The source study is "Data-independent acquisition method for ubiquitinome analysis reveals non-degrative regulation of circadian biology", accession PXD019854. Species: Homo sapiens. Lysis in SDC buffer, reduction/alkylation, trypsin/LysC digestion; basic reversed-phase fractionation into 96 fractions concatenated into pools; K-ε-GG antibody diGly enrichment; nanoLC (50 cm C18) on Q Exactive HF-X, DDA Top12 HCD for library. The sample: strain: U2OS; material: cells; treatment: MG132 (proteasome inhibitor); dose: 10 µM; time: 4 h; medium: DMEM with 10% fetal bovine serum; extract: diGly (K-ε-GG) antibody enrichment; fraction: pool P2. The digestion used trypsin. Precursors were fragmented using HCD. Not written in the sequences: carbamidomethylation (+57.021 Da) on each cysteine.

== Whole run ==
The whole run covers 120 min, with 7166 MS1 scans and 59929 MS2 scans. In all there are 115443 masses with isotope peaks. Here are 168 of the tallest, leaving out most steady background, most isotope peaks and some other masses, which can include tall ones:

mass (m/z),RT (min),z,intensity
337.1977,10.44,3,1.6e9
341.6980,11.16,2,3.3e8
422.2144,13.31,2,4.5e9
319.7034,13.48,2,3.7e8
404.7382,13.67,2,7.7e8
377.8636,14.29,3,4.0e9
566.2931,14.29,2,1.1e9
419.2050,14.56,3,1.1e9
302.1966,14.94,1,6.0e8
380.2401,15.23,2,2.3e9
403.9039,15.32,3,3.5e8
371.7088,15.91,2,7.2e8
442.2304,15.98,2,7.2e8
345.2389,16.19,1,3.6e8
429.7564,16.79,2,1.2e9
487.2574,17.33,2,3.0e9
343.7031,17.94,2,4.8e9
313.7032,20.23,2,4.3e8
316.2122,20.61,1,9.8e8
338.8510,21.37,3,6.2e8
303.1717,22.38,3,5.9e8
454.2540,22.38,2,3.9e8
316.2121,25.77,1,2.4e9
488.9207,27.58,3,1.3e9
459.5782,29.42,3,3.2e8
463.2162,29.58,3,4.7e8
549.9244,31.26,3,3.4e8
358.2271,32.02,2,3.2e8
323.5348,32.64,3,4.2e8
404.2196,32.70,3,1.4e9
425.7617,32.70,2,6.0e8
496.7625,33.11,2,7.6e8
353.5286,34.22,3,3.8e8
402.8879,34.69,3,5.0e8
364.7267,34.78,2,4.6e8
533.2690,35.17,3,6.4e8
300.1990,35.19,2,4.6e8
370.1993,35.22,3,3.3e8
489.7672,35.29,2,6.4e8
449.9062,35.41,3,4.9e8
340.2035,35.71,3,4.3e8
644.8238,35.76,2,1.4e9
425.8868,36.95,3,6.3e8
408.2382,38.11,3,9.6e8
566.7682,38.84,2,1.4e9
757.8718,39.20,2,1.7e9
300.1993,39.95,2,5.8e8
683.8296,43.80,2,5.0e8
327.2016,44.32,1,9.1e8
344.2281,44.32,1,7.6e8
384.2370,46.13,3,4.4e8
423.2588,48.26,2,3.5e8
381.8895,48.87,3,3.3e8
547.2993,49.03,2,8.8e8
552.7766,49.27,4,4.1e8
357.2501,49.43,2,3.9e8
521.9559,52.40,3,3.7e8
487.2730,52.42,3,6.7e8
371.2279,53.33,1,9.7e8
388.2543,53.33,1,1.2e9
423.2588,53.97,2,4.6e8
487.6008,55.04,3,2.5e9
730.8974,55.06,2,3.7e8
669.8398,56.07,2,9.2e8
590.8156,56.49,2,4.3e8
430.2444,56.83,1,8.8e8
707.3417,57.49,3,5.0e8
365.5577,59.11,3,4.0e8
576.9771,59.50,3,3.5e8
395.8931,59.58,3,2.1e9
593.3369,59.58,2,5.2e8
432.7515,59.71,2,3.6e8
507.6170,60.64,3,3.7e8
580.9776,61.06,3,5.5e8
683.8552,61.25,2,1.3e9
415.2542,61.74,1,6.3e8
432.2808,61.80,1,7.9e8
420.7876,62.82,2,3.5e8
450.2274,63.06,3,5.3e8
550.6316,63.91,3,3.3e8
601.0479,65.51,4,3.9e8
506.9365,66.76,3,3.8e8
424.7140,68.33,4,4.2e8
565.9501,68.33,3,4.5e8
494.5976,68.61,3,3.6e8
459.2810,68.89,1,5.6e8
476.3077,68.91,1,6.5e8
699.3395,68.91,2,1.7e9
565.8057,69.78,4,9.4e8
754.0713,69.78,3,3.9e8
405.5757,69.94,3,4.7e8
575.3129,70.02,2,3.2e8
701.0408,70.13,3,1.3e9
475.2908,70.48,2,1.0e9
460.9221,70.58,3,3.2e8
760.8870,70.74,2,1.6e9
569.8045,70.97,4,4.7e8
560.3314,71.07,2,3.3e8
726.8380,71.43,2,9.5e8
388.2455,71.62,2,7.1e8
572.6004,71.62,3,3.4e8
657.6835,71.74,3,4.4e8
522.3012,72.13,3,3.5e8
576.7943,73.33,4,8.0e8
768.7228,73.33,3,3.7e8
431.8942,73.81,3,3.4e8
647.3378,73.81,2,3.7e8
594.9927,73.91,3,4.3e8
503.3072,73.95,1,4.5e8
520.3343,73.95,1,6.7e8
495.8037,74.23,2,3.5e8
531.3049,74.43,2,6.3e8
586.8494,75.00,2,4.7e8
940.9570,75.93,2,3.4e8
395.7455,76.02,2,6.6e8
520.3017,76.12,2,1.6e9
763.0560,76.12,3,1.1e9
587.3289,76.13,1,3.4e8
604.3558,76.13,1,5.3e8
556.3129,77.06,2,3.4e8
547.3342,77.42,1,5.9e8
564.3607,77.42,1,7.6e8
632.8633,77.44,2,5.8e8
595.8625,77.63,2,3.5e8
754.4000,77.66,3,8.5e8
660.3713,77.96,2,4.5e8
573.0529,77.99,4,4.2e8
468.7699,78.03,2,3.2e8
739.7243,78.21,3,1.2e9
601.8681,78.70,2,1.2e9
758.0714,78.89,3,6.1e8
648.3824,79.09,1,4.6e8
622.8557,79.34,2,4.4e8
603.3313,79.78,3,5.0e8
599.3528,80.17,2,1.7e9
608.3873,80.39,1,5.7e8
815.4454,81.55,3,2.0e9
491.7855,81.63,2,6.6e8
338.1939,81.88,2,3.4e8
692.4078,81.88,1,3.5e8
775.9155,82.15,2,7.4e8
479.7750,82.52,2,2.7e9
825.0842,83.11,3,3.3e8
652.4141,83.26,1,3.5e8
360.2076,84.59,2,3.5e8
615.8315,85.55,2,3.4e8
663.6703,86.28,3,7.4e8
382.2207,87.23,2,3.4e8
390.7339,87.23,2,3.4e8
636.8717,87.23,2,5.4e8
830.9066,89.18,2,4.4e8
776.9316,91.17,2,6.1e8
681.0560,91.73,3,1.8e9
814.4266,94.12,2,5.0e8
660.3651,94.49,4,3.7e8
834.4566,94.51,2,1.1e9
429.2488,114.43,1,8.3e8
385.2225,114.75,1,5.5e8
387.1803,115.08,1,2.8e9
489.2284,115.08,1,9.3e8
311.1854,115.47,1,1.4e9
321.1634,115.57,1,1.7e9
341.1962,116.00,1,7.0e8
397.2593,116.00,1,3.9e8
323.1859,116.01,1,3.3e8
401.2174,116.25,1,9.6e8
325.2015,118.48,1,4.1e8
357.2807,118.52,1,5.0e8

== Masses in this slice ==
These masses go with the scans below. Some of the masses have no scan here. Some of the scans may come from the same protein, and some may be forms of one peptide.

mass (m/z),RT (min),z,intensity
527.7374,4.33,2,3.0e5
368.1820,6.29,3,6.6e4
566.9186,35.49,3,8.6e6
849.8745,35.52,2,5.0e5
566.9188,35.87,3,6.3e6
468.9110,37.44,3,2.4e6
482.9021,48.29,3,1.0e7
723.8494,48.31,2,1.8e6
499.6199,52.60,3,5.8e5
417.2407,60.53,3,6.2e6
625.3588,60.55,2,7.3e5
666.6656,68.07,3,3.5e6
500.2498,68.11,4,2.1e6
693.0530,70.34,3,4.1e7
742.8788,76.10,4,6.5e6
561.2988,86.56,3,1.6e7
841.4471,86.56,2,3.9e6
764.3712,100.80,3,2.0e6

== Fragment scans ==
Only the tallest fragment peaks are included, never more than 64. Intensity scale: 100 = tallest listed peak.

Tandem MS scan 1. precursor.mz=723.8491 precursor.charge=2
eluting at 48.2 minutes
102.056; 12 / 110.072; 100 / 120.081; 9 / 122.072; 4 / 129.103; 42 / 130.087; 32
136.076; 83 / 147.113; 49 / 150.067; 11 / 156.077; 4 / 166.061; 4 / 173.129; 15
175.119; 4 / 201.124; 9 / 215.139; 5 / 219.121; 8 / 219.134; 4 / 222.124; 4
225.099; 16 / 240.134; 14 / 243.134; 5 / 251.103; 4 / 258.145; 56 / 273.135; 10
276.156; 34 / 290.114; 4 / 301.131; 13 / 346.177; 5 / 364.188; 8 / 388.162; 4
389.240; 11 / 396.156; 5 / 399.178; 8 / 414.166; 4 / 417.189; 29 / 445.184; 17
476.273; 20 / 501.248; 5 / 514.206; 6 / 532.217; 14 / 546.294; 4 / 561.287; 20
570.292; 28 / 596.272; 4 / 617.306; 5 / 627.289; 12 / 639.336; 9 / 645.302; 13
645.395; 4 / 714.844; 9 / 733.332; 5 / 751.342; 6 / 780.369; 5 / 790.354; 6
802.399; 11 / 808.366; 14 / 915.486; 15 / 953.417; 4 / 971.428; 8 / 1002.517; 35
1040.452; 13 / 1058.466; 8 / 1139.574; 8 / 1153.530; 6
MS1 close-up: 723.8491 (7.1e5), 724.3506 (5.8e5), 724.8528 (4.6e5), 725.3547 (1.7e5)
Annotated peaks:
| m/z | ion |
|---|---|
| 147.11 | y1 |
| 276.16 | y2 |
| 389.24 | y3 |
| 476.27 | y4 |
| 639.34 | y5 |
| 802.40 | y6 |
| 915.49 | y7 |
| 1002.52 | y8 |
| 1139.57 | y9 |
| 570.29 | y9++ |
| 445.18 | b4 |
| 532.22 | b5 |
| 645.30 | b6 |
| 808.37 | b7 |
| 971.43 | b8 |
| 1058.47 | b9 |
| 129.10 | y1-H2O |
| 130.09 | y1-NH3 |
| 258.15 | y2-H2O |
| 561.29 | y9-H2O++ |
| 290.11 | b3-H2O |
| 514.21 | b5-H2O |
| 627.29 | b6-H2O |
| 790.35 | b7-H2O |
| 953.42 | b8-H2O |
| 1040.45 | b9-H2O |
| 1153.53 | b10-H2O |
| 417.19 | a4 |
| 617.31 | a6 |
| 780.37 | a7 |
| 714.84 | precursor-H2O++ |
| 173.13 | internal SL-CO |
| 201.12 | internal SL |
| 215.14 | internal IE-CO |
| 225.10 | internal HS |
| 243.13 | internal IE |
| 251.10 | internal SY |
| 273.14 | internal YH-CO |
| 301.13 | internal YH |
| 346.18 | internal SLY-H2O |
| 364.19 | internal SLY |
| 388.16 | internal SYH |
| 396.16 | internal YYS-H2O |
| 414.17 | internal YYS |
| 501.25 | internal YHSL |
| 102.06 | immonium E |
| 110.07 | immonium H |
| 136.08 | immonium Y |
Top hit: GSYHSLYYSIEK - near certain, 99%

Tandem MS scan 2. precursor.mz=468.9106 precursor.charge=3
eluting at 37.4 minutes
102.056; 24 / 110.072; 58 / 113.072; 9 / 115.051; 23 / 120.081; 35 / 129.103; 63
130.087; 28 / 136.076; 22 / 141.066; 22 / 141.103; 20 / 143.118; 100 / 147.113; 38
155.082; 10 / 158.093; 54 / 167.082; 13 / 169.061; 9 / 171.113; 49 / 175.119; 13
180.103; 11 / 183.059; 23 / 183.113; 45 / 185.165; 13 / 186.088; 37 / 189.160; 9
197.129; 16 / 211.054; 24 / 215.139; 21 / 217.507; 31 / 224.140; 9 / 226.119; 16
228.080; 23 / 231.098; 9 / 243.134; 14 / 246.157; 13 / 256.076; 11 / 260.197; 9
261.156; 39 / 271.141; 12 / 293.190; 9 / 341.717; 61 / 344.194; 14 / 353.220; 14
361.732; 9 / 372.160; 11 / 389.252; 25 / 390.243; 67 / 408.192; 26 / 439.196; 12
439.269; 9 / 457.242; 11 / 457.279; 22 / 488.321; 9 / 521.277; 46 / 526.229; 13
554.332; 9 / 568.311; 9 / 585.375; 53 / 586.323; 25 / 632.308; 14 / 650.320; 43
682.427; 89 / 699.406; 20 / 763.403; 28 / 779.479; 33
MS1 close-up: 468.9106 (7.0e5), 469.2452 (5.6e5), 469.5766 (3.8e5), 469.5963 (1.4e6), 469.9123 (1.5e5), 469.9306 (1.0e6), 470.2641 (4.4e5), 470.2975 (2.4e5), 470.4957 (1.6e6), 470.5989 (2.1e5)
Annotated peaks:
| m/z | ion |
|---|---|
| 147.11 | y1 |
| 261.16 | y2 |
| 408.19 | y3 |
| 521.28 | y4 |
| 650.32 | y5 |
| 763.40 | y6 |
| 186.09 | b2 |
| 129.10 | y1-H2O |
| 130.09 | y1-NH3 |
| 344.19 | y3-CH4SO |
| 457.28 | y4-CH4SO |
| 586.32 | y5-CH4SO |
| 632.31 | y5-H2O |
| 699.41 | y6-CH4SO |
| 169.06 | b2-NH3 |
| 526.23 | b4-NH3 |
| 158.09 | a2 |
| 457.24 | internal DK(gg)V |
| 102.06 | immonium E |
Top hit: NADK(gg)VLELM(ox)NK - near certain, 99%

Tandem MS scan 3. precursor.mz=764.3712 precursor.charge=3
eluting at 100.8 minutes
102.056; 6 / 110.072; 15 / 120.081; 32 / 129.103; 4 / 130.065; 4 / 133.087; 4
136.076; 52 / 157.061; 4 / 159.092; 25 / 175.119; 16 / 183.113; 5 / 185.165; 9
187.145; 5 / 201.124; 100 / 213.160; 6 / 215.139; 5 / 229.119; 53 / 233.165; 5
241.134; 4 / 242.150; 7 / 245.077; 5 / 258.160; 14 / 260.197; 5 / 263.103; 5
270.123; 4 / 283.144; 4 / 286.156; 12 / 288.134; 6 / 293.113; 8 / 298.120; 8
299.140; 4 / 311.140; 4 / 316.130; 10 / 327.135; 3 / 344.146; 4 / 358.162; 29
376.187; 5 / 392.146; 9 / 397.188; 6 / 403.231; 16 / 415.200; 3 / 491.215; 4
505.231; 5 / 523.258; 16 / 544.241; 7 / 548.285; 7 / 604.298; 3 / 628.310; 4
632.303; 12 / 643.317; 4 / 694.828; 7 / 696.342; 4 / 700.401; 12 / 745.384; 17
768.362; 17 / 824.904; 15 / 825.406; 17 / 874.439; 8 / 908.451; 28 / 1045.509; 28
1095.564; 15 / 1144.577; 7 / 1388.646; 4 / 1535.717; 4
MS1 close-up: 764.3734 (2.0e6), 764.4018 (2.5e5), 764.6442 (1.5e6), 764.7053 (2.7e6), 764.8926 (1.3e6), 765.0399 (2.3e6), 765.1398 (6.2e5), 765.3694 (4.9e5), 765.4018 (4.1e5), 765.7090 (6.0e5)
Annotated peaks:
| m/z | ion |
|---|---|
| 175.12 | y1 |
| 403.23 | y3 |
| 632.30 | y5 |
| 745.38 | y6 |
| 908.45 | y7 |
| 1045.51 | y8 |
| 523.26 | y8++ |
| 1144.58 | y9 |
| 1388.65 | y11 |
| 694.83 | y11++ |
| 1535.72 | y12 |
| 768.36 | y12++ |
| 824.90 | y13++ |
| 874.44 | y14++ |
| 229.12 | b2 |
| 358.16 | b3 |
| 544.24 | b4 |
| 628.31 | y10-H2O++ |
| 201.12 | a2 |
| 185.17 | internal VI-CO |
| 213.16 | internal VI |
| 245.08 | internal DE |
| 258.16 | internal WV-CO |
| 263.10 | internal FD |
| 286.16 | internal WV |
| 288.13 | internal EW-CO |
| 298.12 | internal EW-H2O |
| 316.13 | internal EW |
| 344.15 | internal DEV |
| 376.19 | internal IFD |
| 392.15 | internal FDE |
| 397.19 | internal EWV-H2O |
| 415.20 | internal EWV |
| 491.22 | internal FDEV |
| 505.23 | internal IFDE |
| 102.06 | immonium E |
| 110.07 | immonium H |
| 120.08 | immonium F |
| 136.08 | immonium Y |
| 159.09 | immonium W |
| 825.41 | y13++ iso1 |
Top hit: DLEWVIFDEVHYINDVER - near certain, 99%

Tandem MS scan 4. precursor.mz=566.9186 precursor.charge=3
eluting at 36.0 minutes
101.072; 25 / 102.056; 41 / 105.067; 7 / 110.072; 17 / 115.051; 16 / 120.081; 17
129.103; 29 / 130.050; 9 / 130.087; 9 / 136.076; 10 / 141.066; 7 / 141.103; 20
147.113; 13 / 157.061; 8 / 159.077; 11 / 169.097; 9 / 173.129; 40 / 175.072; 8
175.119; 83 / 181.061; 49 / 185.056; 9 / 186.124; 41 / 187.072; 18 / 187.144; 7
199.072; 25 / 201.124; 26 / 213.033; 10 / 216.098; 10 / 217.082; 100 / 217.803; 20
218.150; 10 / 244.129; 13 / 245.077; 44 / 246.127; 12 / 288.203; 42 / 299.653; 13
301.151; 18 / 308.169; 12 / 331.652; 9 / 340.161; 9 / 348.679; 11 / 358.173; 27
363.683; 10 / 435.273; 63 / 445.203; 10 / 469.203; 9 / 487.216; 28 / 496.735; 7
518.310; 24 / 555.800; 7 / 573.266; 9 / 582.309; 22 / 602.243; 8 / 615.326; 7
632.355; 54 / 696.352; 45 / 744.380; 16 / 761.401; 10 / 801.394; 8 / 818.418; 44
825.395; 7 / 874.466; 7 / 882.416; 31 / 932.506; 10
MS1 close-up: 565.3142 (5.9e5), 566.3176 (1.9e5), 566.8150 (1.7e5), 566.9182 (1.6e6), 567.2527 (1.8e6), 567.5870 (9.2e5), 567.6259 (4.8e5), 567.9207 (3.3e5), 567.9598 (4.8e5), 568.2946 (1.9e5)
Annotated peaks:
| m/z | ion |
|---|---|
| 175.12 | y1 |
| 288.20 | y2 |
| 435.27 | y3 |
| 582.31 | y4 |
| 696.35 | y5 |
| 348.68 | y5++ |
| 825.40 | y6 |
| 882.42 | y7 |
| 245.08 | b2 |
| 487.22 | b3 |
| 602.24 | b4 |
| 518.31 | y4-CH4SO |
| 632.36 | y5-CH4SO |
| 761.40 | y6-CH4SO |
| 818.42 | y7-CH4SO |
| 496.74 | y8-H2O++ |
| 469.20 | b3-H2O |
| 217.08 | a2 |
| 445.20 | internal K(gg)DS |
| 573.27 | internal K(gg)DSQ |
| 101.07 | immonium Q |
| 102.06 | immonium E |
| 120.08 | immonium F |
Top hit: DEK(gg)DSQGENM(ox)FLR - near certain, 99%

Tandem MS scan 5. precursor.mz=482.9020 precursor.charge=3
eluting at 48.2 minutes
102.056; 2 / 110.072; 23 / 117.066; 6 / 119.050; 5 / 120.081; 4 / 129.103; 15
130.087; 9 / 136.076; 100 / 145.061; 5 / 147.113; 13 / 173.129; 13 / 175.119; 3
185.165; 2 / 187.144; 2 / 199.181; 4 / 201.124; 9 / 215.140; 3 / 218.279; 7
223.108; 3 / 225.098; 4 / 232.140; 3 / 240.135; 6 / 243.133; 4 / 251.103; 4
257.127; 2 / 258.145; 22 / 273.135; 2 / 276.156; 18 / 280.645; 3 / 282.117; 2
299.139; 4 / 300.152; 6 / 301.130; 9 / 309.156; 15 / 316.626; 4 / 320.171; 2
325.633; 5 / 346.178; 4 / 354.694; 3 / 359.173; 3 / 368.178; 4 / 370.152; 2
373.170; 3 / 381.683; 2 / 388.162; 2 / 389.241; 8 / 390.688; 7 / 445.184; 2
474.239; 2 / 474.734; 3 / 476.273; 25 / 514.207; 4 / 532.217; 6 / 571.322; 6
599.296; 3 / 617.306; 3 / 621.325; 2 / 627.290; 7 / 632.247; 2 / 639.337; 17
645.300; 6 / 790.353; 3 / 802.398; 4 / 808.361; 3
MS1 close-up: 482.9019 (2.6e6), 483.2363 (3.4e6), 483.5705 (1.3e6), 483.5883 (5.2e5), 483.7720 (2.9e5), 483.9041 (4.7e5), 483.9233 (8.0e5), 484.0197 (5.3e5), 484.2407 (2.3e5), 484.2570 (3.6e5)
The same neutral mass as scan 1, in a different charge state and at about the same time. The peaks in common include scan 1's b6, b7, y1, y2, y3, y4, y5 and y6.
Annotated peaks:
| m/z | ion |
|---|---|
| 147.11 | y1 |
| 276.16 | y2 |
| 389.24 | y3 |
| 476.27 | y4 |
| 639.34 | y5 |
| 320.17 | y5++ |
| 802.40 | y6 |
| 145.06 | b2 |
| 445.18 | b4 |
| 532.22 | b5 |
| 645.30 | b6 |
| 808.36 | b7 |
| 129.10 | y1-H2O |
| 130.09 | y1-NH3 |
| 258.15 | y2-H2O |
| 621.33 | y5-H2O |
| 514.21 | b5-H2O |
| 627.29 | b6-H2O |
| 790.35 | b7-H2O |
| 117.07 | a2 |
| 617.31 | a6 |
| 173.13 | internal SL-CO |
| 201.12 | internal SL |
| 215.14 | internal IE-CO |
| 223.11 | internal SY-CO |
| 225.10 | internal HS |
| 243.13 | internal IE |
| 251.10 | internal SY |
| 273.14 | internal YH-CO |
| 301.13 | internal YH |
| 370.15 | internal SYH-H2O |
| 388.16 | internal SYH |
| 102.06 | immonium E |
| 110.07 | immonium H |
| 136.08 | immonium Y |
Top hit: GSYHSLYYSIEK - near certain, 99%

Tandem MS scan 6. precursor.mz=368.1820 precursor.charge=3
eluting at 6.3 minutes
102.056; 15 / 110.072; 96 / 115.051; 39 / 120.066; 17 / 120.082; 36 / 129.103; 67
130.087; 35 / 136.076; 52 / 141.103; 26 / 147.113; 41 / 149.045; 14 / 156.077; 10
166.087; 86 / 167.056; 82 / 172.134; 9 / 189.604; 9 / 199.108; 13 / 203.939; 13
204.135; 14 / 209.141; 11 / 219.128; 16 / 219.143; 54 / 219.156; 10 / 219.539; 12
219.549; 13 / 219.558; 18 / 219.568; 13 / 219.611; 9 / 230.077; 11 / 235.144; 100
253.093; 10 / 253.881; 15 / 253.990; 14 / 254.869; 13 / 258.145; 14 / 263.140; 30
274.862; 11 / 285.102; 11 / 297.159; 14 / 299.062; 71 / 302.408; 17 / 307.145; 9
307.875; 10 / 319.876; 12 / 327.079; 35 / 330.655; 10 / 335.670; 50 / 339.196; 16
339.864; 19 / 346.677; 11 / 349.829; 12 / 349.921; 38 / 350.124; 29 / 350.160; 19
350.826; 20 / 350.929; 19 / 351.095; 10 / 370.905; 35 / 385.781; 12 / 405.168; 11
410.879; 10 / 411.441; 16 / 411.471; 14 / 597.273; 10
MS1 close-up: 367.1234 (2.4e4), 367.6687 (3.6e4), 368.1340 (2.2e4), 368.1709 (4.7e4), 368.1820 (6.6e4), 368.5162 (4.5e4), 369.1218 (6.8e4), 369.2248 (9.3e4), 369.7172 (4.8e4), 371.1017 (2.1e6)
Annotated peaks: -
Top hit: not identified

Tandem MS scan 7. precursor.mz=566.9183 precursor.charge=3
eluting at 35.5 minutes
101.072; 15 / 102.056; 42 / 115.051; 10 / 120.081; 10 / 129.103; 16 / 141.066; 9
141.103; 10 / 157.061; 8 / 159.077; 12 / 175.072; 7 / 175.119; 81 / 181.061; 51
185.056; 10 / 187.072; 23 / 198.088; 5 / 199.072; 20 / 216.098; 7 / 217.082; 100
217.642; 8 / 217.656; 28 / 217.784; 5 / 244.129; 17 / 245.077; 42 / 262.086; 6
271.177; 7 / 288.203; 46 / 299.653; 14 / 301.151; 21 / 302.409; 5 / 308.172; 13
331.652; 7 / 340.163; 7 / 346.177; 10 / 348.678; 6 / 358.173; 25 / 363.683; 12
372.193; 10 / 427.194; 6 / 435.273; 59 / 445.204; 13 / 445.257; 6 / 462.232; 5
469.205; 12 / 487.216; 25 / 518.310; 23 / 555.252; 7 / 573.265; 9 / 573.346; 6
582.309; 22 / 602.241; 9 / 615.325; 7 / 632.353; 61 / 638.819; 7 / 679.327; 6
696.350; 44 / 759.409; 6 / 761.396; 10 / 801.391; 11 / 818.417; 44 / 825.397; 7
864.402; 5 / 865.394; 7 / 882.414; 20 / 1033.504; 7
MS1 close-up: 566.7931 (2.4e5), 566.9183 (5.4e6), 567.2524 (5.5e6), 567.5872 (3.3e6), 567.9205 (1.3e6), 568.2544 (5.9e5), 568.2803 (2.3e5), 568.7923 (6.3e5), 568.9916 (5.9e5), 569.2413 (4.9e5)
The same precursor as scan 4. The peaks in common include that scan's y1, y2, y3, y4, y5, y5++, y6 and y7.
Annotated peaks:
| m/z | ion |
|---|---|
| 175.12 | y1 |
| 288.20 | y2 |
| 435.27 | y3 |
| 582.31 | y4 |
| 696.35 | y5 |
| 348.68 | y5++ |
| 825.40 | y6 |
| 882.41 | y7 |
| 245.08 | b2 |
| 487.22 | b3 |
| 602.24 | b4 |
| 271.18 | y2-NH3 |
| 518.31 | y4-CH4SO |
| 632.35 | y5-CH4SO |
| 679.33 | y5-NH3 |
| 340.16 | y5-NH3++ |
| 761.40 | y6-CH4SO |
| 818.42 | y7-CH4SO |
| 864.40 | y7-H2O |
| 865.39 | y7-NH3 |
| 1033.50 | y9-CH4SO |
| 469.21 | b3-H2O |
| 217.08 | a2 |
| 159.08 | internal GE-CO |
| 187.07 | internal GE |
| 198.09 | internal SQ-H2O |
| 216.10 | internal SQ |
| 262.09 | internal NM(ox) |
| 358.17 | internal K(gg)D |
| 427.19 | internal K(gg)DS-H2O |
| 445.20 | internal K(gg)DS |
| 573.27 | internal K(gg)DSQ |
| 101.07 | immonium Q |
| 102.06 | immonium E |
| 120.08 | immonium F |
Top hit: DEK(gg)DSQGENM(ox)FLR - near certain, 99%

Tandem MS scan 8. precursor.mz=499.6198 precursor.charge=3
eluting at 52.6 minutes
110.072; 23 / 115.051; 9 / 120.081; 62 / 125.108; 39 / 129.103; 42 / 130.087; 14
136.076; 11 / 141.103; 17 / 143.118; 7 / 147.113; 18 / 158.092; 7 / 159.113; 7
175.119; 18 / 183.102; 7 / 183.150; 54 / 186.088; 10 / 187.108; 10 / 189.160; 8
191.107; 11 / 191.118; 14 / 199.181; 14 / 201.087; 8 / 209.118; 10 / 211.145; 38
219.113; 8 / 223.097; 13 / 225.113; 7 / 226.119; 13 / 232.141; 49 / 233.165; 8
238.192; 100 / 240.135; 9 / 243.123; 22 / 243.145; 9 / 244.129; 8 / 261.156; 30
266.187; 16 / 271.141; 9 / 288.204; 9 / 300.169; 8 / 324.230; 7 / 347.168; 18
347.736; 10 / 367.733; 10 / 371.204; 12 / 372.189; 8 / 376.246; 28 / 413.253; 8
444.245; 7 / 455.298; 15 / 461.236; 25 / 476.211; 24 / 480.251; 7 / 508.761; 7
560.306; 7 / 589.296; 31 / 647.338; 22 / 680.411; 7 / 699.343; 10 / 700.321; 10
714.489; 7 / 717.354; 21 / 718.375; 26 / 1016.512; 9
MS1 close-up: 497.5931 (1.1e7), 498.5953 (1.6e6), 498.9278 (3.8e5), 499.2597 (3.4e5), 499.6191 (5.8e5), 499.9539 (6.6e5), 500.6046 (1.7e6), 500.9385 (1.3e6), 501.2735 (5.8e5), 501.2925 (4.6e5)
Annotated peaks:
| m/z | ion |
|---|---|
| 147.11 | y1 |
| 261.16 | y2 |
| 461.24 | y4 |
| 560.31 | y5 |
| 647.34 | y6 |
| 718.38 | y7 |
| 211.15 | b2 |
| 324.23 | b3 |
| 680.41 | b5 |
| 129.10 | y1-H2O |
| 130.09 | y1-NH3 |
| 243.15 | y2-H2O |
| 244.13 | y2-NH3 |
| 372.19 | y3-H2O |
| 183.15 | a2 |
| 413.25 | internal K(gg)VA |
Top hit: PIINK(gg)VASVAENK - near certain, 99%

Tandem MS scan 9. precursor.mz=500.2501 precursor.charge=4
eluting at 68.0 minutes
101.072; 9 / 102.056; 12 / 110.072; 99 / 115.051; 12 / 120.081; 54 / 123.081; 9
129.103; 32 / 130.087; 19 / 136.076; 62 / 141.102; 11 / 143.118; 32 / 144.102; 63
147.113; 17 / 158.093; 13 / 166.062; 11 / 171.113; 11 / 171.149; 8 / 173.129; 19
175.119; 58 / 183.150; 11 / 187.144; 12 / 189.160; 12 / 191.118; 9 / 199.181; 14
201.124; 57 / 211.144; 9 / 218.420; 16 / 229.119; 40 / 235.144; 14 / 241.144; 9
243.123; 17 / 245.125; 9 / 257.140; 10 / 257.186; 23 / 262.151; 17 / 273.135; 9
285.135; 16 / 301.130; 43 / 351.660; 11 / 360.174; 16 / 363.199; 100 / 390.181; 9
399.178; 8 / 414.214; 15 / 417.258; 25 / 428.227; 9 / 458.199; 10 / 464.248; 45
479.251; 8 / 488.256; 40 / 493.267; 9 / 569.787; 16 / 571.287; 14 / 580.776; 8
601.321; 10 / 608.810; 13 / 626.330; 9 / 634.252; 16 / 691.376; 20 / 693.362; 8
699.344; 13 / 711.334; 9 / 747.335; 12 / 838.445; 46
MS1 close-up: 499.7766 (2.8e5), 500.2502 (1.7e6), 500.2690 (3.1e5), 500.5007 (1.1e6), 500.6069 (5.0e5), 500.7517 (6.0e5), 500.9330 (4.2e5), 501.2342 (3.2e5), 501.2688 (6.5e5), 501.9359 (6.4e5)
Annotated peaks:
| m/z | ion |
|---|---|
| 175.12 | y1 |
| 262.15 | y2 |
| 363.20 | y3 |
| 464.25 | y4 |
| 691.38 | y6 |
| 838.45 | y7 |
| 488.26 | y8++ |
| 569.79 | y9++ |
| 626.33 | y10++ |
| 390.18 | b2 |
| 634.25 | b4 |
| 747.34 | b5 |
| 580.78 | b8++ |
| 711.33 | b10++ |
| 158.09 | y1-NH3 |
| 245.13 | y2-NH3 |
| 479.25 | y8-H2O++ |
| 201.12 | internal DI-CO |
| 229.12 | internal DI |
| 257.14 | internal HF-CO |
| 273.14 | internal YH-CO |
| 285.14 | internal HF |
| 301.13 | internal YH |
| 399.18 | internal HFN |
| 414.21 | internal LYH |
| 102.06 | immonium E |
| 110.07 | immonium H |
| 120.08 | immonium F |
| 136.08 | immonium Y |
Top hit: M(ox)K(gg)EDILYHFNLTTSR - near certain, 99%

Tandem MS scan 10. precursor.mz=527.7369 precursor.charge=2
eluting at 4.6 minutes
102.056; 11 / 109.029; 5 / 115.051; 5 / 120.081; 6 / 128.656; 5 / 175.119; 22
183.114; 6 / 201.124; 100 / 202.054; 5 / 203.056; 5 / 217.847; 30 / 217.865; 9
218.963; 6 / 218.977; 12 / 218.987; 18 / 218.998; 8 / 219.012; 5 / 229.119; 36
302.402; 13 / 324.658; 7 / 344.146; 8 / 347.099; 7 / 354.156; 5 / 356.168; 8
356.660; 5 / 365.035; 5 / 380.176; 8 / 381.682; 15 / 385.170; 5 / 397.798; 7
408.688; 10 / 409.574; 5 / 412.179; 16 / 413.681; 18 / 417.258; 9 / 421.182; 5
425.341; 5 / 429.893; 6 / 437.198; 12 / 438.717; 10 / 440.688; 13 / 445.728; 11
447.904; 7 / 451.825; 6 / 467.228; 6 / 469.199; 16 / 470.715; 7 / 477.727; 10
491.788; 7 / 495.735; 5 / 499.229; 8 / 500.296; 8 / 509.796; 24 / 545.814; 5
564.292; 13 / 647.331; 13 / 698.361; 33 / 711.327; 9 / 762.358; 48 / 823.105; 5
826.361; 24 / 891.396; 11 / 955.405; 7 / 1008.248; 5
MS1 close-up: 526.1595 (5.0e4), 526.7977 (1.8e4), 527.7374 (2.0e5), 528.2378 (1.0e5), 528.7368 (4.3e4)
Annotated peaks:
| m/z | ion |
|---|---|
| 175.12 | y1 |
| 417.26 | y2 |
| 564.29 | y3 |
| 711.33 | y4 |
| 356.17 | y4++ |
| 826.36 | y5 |
| 413.68 | y5++ |
| 955.41 | y6 |
| 229.12 | b2 |
| 344.15 | b3 |
| 500.30 | y3-CH4SO |
| 647.33 | y4-CH4SO |
| 762.36 | y5-CH4SO |
| 381.68 | y5-CH4SO++ |
| 891.40 | y6-CH4SO |
| 469.20 | y6-H2O++ |
| 201.12 | a2 |
| 495.74 | precursor-CH4SO++ |
| 102.06 | immonium E |
Top hit: VEDM(ox)M(ox)K(gg)R - near certain, 99%

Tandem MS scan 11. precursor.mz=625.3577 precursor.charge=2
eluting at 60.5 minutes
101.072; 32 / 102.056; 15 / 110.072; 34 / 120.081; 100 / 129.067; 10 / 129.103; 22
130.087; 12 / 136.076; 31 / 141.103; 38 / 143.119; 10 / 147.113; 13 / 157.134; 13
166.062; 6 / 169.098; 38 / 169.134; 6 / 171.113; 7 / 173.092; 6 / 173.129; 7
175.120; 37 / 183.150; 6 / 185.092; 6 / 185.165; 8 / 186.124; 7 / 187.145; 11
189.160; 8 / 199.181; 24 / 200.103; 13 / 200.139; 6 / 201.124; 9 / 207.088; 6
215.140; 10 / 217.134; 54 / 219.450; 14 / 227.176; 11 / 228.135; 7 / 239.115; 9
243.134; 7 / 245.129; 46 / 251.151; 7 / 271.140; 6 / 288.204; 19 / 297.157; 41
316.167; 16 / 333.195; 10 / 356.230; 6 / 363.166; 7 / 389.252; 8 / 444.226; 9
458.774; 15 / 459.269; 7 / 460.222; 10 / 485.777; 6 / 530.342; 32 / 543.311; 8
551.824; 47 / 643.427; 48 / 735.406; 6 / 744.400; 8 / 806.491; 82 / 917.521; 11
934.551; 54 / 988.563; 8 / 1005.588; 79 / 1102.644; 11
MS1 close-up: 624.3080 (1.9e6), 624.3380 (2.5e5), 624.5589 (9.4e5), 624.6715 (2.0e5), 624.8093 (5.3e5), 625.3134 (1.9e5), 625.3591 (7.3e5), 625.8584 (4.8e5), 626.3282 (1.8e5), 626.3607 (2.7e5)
Annotated peaks:
| m/z | ion |
|---|---|
| 175.12 | y1 |
| 288.20 | y2 |
| 530.34 | y3 |
| 643.43 | y4 |
| 806.49 | y5 |
| 934.55 | y6 |
| 1005.59 | y7 |
| 1102.64 | y8 |
| 551.82 | y8++ |
| 245.13 | b2 |
| 316.17 | b3 |
| 444.23 | b4 |
| 917.52 | y6-NH3 |
| 459.27 | y6-NH3++ |
| 988.56 | y7-NH3 |
| 543.31 | y8-NH3++ |
| 217.13 | a2 |
| 141.10 | internal PA-CO |
| 169.10 | internal PA |
| 200.10 | internal AQ |
| 297.16 | internal PAQ |
| 356.23 | internal LK(gg) |
| 363.17 | internal AQY |
| 460.22 | internal PAQY |
| 101.07 | immonium Q |
| 120.08 | immonium F |
| 136.08 | immonium Y |
Top hit: FPAQYLK(gg)LR - near certain, 99%

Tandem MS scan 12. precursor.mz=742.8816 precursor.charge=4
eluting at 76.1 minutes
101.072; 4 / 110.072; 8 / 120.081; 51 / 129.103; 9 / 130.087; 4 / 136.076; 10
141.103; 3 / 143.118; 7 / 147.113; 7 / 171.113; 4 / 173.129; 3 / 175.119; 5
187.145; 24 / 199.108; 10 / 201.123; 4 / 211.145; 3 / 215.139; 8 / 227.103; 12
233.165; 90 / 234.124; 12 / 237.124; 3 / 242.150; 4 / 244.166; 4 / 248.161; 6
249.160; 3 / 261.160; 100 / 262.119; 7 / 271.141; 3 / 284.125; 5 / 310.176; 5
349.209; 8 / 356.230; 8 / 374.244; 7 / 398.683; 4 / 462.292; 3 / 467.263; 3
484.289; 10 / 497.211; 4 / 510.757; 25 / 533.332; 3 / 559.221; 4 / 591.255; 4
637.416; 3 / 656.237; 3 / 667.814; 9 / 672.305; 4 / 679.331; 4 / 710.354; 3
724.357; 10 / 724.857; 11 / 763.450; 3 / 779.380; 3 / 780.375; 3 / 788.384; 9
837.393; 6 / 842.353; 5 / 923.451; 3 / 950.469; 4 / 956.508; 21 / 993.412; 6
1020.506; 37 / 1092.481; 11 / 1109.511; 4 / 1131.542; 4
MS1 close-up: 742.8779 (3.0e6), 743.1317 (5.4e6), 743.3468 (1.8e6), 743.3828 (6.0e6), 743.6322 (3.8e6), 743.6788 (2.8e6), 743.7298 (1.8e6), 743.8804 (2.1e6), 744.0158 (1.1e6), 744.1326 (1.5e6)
Annotated peaks:
| m/z | ion |
|---|---|
| 147.11 | y1 |
| 248.16 | y2 |
| 349.21 | y3 |
| 462.29 | y4 |
| 533.33 | y5 |
| 923.45 | y9 |
| 1020.51 | y10 |
| 510.76 | y10++ |
| 261.16 | b2 |
| 374.24 | b3 |
| 129.10 | y1-H2O |
| 130.09 | y1-NH3 |
| 956.51 | y10-CH4SO |
| 1131.54 | y11-NH3 |
| 356.23 | b3-H2O |
| 724.36 | b13-H2O++ |
| 233.17 | a2 |
| 173.13 | internal TV-CO |
| 187.15 | internal IT-CO |
| 199.11 | internal PE-CO |
| 201.12 | internal TV |
| 211.15 | internal LP |
| 215.14 | internal IT |
| 227.10 | internal PE |
| 242.15 | internal LQ |
| 284.13 | internal PEG |
| 484.29 | internal K(gg)LQ |
| 559.22 | internal PGDM(ox)AA |
| 656.24 | internal PEGPCD |
| 101.07 | immonium Q |
| 110.07 | immonium H |
| 120.08 | immonium F |
| 724.86 | b13-H2O++ iso1 |
Top hit: LFLPEGPCDHTVVK(gg)LQPGDM(ox)AAITTK - very likely, 90%

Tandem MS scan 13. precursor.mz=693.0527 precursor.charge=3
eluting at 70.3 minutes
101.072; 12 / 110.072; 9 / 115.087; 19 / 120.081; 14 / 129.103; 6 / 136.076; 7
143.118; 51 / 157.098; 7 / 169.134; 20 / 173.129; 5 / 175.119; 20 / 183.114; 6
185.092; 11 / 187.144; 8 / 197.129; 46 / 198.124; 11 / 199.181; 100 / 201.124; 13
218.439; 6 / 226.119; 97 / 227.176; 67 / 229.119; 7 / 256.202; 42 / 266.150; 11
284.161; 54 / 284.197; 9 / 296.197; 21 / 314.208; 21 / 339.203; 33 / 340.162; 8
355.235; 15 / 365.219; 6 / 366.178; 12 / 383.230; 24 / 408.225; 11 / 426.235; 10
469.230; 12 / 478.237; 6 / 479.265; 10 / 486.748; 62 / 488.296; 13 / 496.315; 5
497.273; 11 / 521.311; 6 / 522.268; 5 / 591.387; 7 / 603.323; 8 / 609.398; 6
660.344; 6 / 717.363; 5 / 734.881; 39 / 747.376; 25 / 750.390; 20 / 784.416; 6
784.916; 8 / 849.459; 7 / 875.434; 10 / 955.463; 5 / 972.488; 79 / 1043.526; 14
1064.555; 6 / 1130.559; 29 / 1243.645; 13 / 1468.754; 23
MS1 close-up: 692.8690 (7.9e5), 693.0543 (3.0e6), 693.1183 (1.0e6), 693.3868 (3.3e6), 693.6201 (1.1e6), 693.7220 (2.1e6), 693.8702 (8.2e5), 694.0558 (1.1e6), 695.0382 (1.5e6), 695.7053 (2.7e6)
Annotated peaks:
| m/z | ion |
|---|---|
| 175.12 | y1 |
| 660.34 | y4 |
| 747.38 | y5 |
| 875.43 | y6 |
| 972.49 | y7 |
| 486.75 | y7++ |
| 1043.53 | y8 |
| 522.27 | y8++ |
| 1130.56 | y9 |
| 1243.65 | y10 |
| 1468.75 | y12 |
| 734.88 | y12++ |
| 784.42 | y13++ |
| 227.18 | b2 |
| 314.21 | b3 |
| 609.40 | b6 |
| 955.46 | y7-NH3 |
| 478.24 | y7-NH3++ |
| 296.20 | b3-H2O |
| 591.39 | b6-H2O |
| 199.18 | a2 |
| 157.10 | internal SP-CO |
| 169.13 | internal PV-CO |
| 173.13 | internal LS-CO |
| 183.11 | internal LS-H2O |
| 185.09 | internal SP |
| 197.13 | internal PV |
| 198.12 | internal PQ-CO |
| 201.12 | internal LS |
| 226.12 | internal PQ |
| 266.15 | internal SPV-H2O |
| 284.16 | internal SPV |
| 339.20 | internal PQI |
| 383.23 | internal SPVV |
| 426.24 | internal PQIS |
| 497.27 | internal PQISA |
| 521.31 | internal PVVPQ |
| 101.07 | immonium Q |
| 784.92 | y13++ iso1 |
Top hit: LLSPVVPQISAPQSNK(gg)ER - near certain, 99%

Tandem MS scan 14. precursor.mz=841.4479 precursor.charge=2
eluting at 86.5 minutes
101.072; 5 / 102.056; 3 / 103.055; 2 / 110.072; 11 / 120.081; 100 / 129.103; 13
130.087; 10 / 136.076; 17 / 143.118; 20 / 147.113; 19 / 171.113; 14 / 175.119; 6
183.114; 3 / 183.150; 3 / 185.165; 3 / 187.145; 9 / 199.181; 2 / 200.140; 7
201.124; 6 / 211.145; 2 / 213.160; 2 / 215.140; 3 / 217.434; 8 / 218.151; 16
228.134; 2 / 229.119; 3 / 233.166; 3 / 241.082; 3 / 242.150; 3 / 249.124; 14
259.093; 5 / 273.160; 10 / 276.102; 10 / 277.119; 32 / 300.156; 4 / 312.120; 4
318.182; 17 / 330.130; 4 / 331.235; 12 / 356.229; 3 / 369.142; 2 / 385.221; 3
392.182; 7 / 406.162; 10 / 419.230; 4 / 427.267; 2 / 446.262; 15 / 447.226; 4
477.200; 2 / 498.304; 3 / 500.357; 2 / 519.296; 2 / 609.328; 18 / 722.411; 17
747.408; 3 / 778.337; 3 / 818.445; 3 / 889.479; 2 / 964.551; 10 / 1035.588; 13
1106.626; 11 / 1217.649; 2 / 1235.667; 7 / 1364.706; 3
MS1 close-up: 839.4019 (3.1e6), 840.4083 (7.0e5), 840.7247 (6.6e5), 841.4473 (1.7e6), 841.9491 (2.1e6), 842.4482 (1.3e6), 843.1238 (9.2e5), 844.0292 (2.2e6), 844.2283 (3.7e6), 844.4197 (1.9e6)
Annotated peaks:
| m/z | ion |
|---|---|
| 147.11 | y1 |
| 218.15 | y2 |
| 331.24 | y3 |
| 446.26 | y4 |
| 609.33 | y5 |
| 722.41 | y6 |
| 964.55 | y7 |
| 1035.59 | y8 |
| 1106.63 | y9 |
| 1235.67 | y10 |
| 1364.71 | y11 |
| 171.11 | b2 |
| 318.18 | b3 |
| 447.23 | b4 |
| 129.10 | y1-H2O |
| 130.09 | y1-NH3 |
| 200.14 | y2-H2O |
| 201.12 | y2-NH3 |
| 1217.65 | y10-H2O |
| 143.12 | a2 |
| 419.23 | a4 |
| 229.12 | internal DL |
| 241.08 | internal EE-H2O |
| 249.12 | internal FE-CO |
| 259.09 | internal EE |
| 277.12 | internal FE |
| 300.16 | internal DLA |
| 312.12 | internal EEA-H2O |
| 330.13 | internal EEA |
| 356.23 | internal K(gg)L |
| 385.22 | internal AAK(gg) |
| 392.18 | internal LYD |
| 406.16 | internal FEE |
| 427.27 | internal AK(gg)L |
| 477.20 | internal FEEA |
| 498.30 | internal AAK(gg)L |
| 519.30 | internal K(gg)LY |
| 102.06 | immonium E |
| 120.08 | immonium F |
| 136.08 | immonium Y |
Top hit: GLFEEAAK(gg)LYDLAK - near certain, 99%

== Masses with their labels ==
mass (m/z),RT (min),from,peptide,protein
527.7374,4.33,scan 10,VEDM(ox)M(ox)K(gg)R,SKIC2
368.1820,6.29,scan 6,unknown,-
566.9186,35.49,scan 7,DEK(gg)DSQGENM(ox)FLR,NUP93
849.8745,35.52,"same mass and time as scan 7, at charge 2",DEK(gg)DSQGENM(ox)FLR,NUP93
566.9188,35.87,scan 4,DEK(gg)DSQGENM(ox)FLR,NUP93
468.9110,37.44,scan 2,NADK(gg)VLELM(ox)NK,NUP93
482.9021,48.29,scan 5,GSYHSLYYSIEK,HACD2
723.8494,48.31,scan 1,GSYHSLYYSIEK,HACD2
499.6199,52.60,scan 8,PIINK(gg)VASVAENK,NUP93
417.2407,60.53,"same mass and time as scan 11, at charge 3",FPAQYLK(gg)LR,SKIC2
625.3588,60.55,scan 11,FPAQYLK(gg)LR,SKIC2
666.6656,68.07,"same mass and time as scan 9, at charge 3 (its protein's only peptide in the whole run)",M(ox)K(gg)EDILYHFNLTTSR,UPP1 (rests on one peptide)
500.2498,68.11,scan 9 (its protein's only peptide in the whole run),M(ox)K(gg)EDILYHFNLTTSR,UPP1 (rests on one peptide)
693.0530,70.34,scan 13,LLSPVVPQISAPQSNK(gg)ER,NUP93
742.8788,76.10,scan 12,LFLPEGPCDHTVVK(gg)LQPGDM(ox)AAITTK,SKIC2
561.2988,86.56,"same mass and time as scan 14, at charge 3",GLFEEAAK(gg)LYDLAK,NUP93
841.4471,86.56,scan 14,GLFEEAAK(gg)LYDLAK,NUP93
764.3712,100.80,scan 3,DLEWVIFDEVHYINDVER,SKIC2

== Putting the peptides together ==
- Scans 2, 4, 7, 8, 13 and 14: 5 peptides of Nuclear pore complex protein Nup93 (NUP93, Q8N1F7). These scans cover residues 556-568 and 607-662 of its 819 residues.
- Scans 3, 10, 11 and 12: 4 peptides of Superkiller complex protein 2 (SKIC2, Q15477). These scans cover residues 416-433, 762-768, 906-931 and 1020-1028 of its 1246 residues.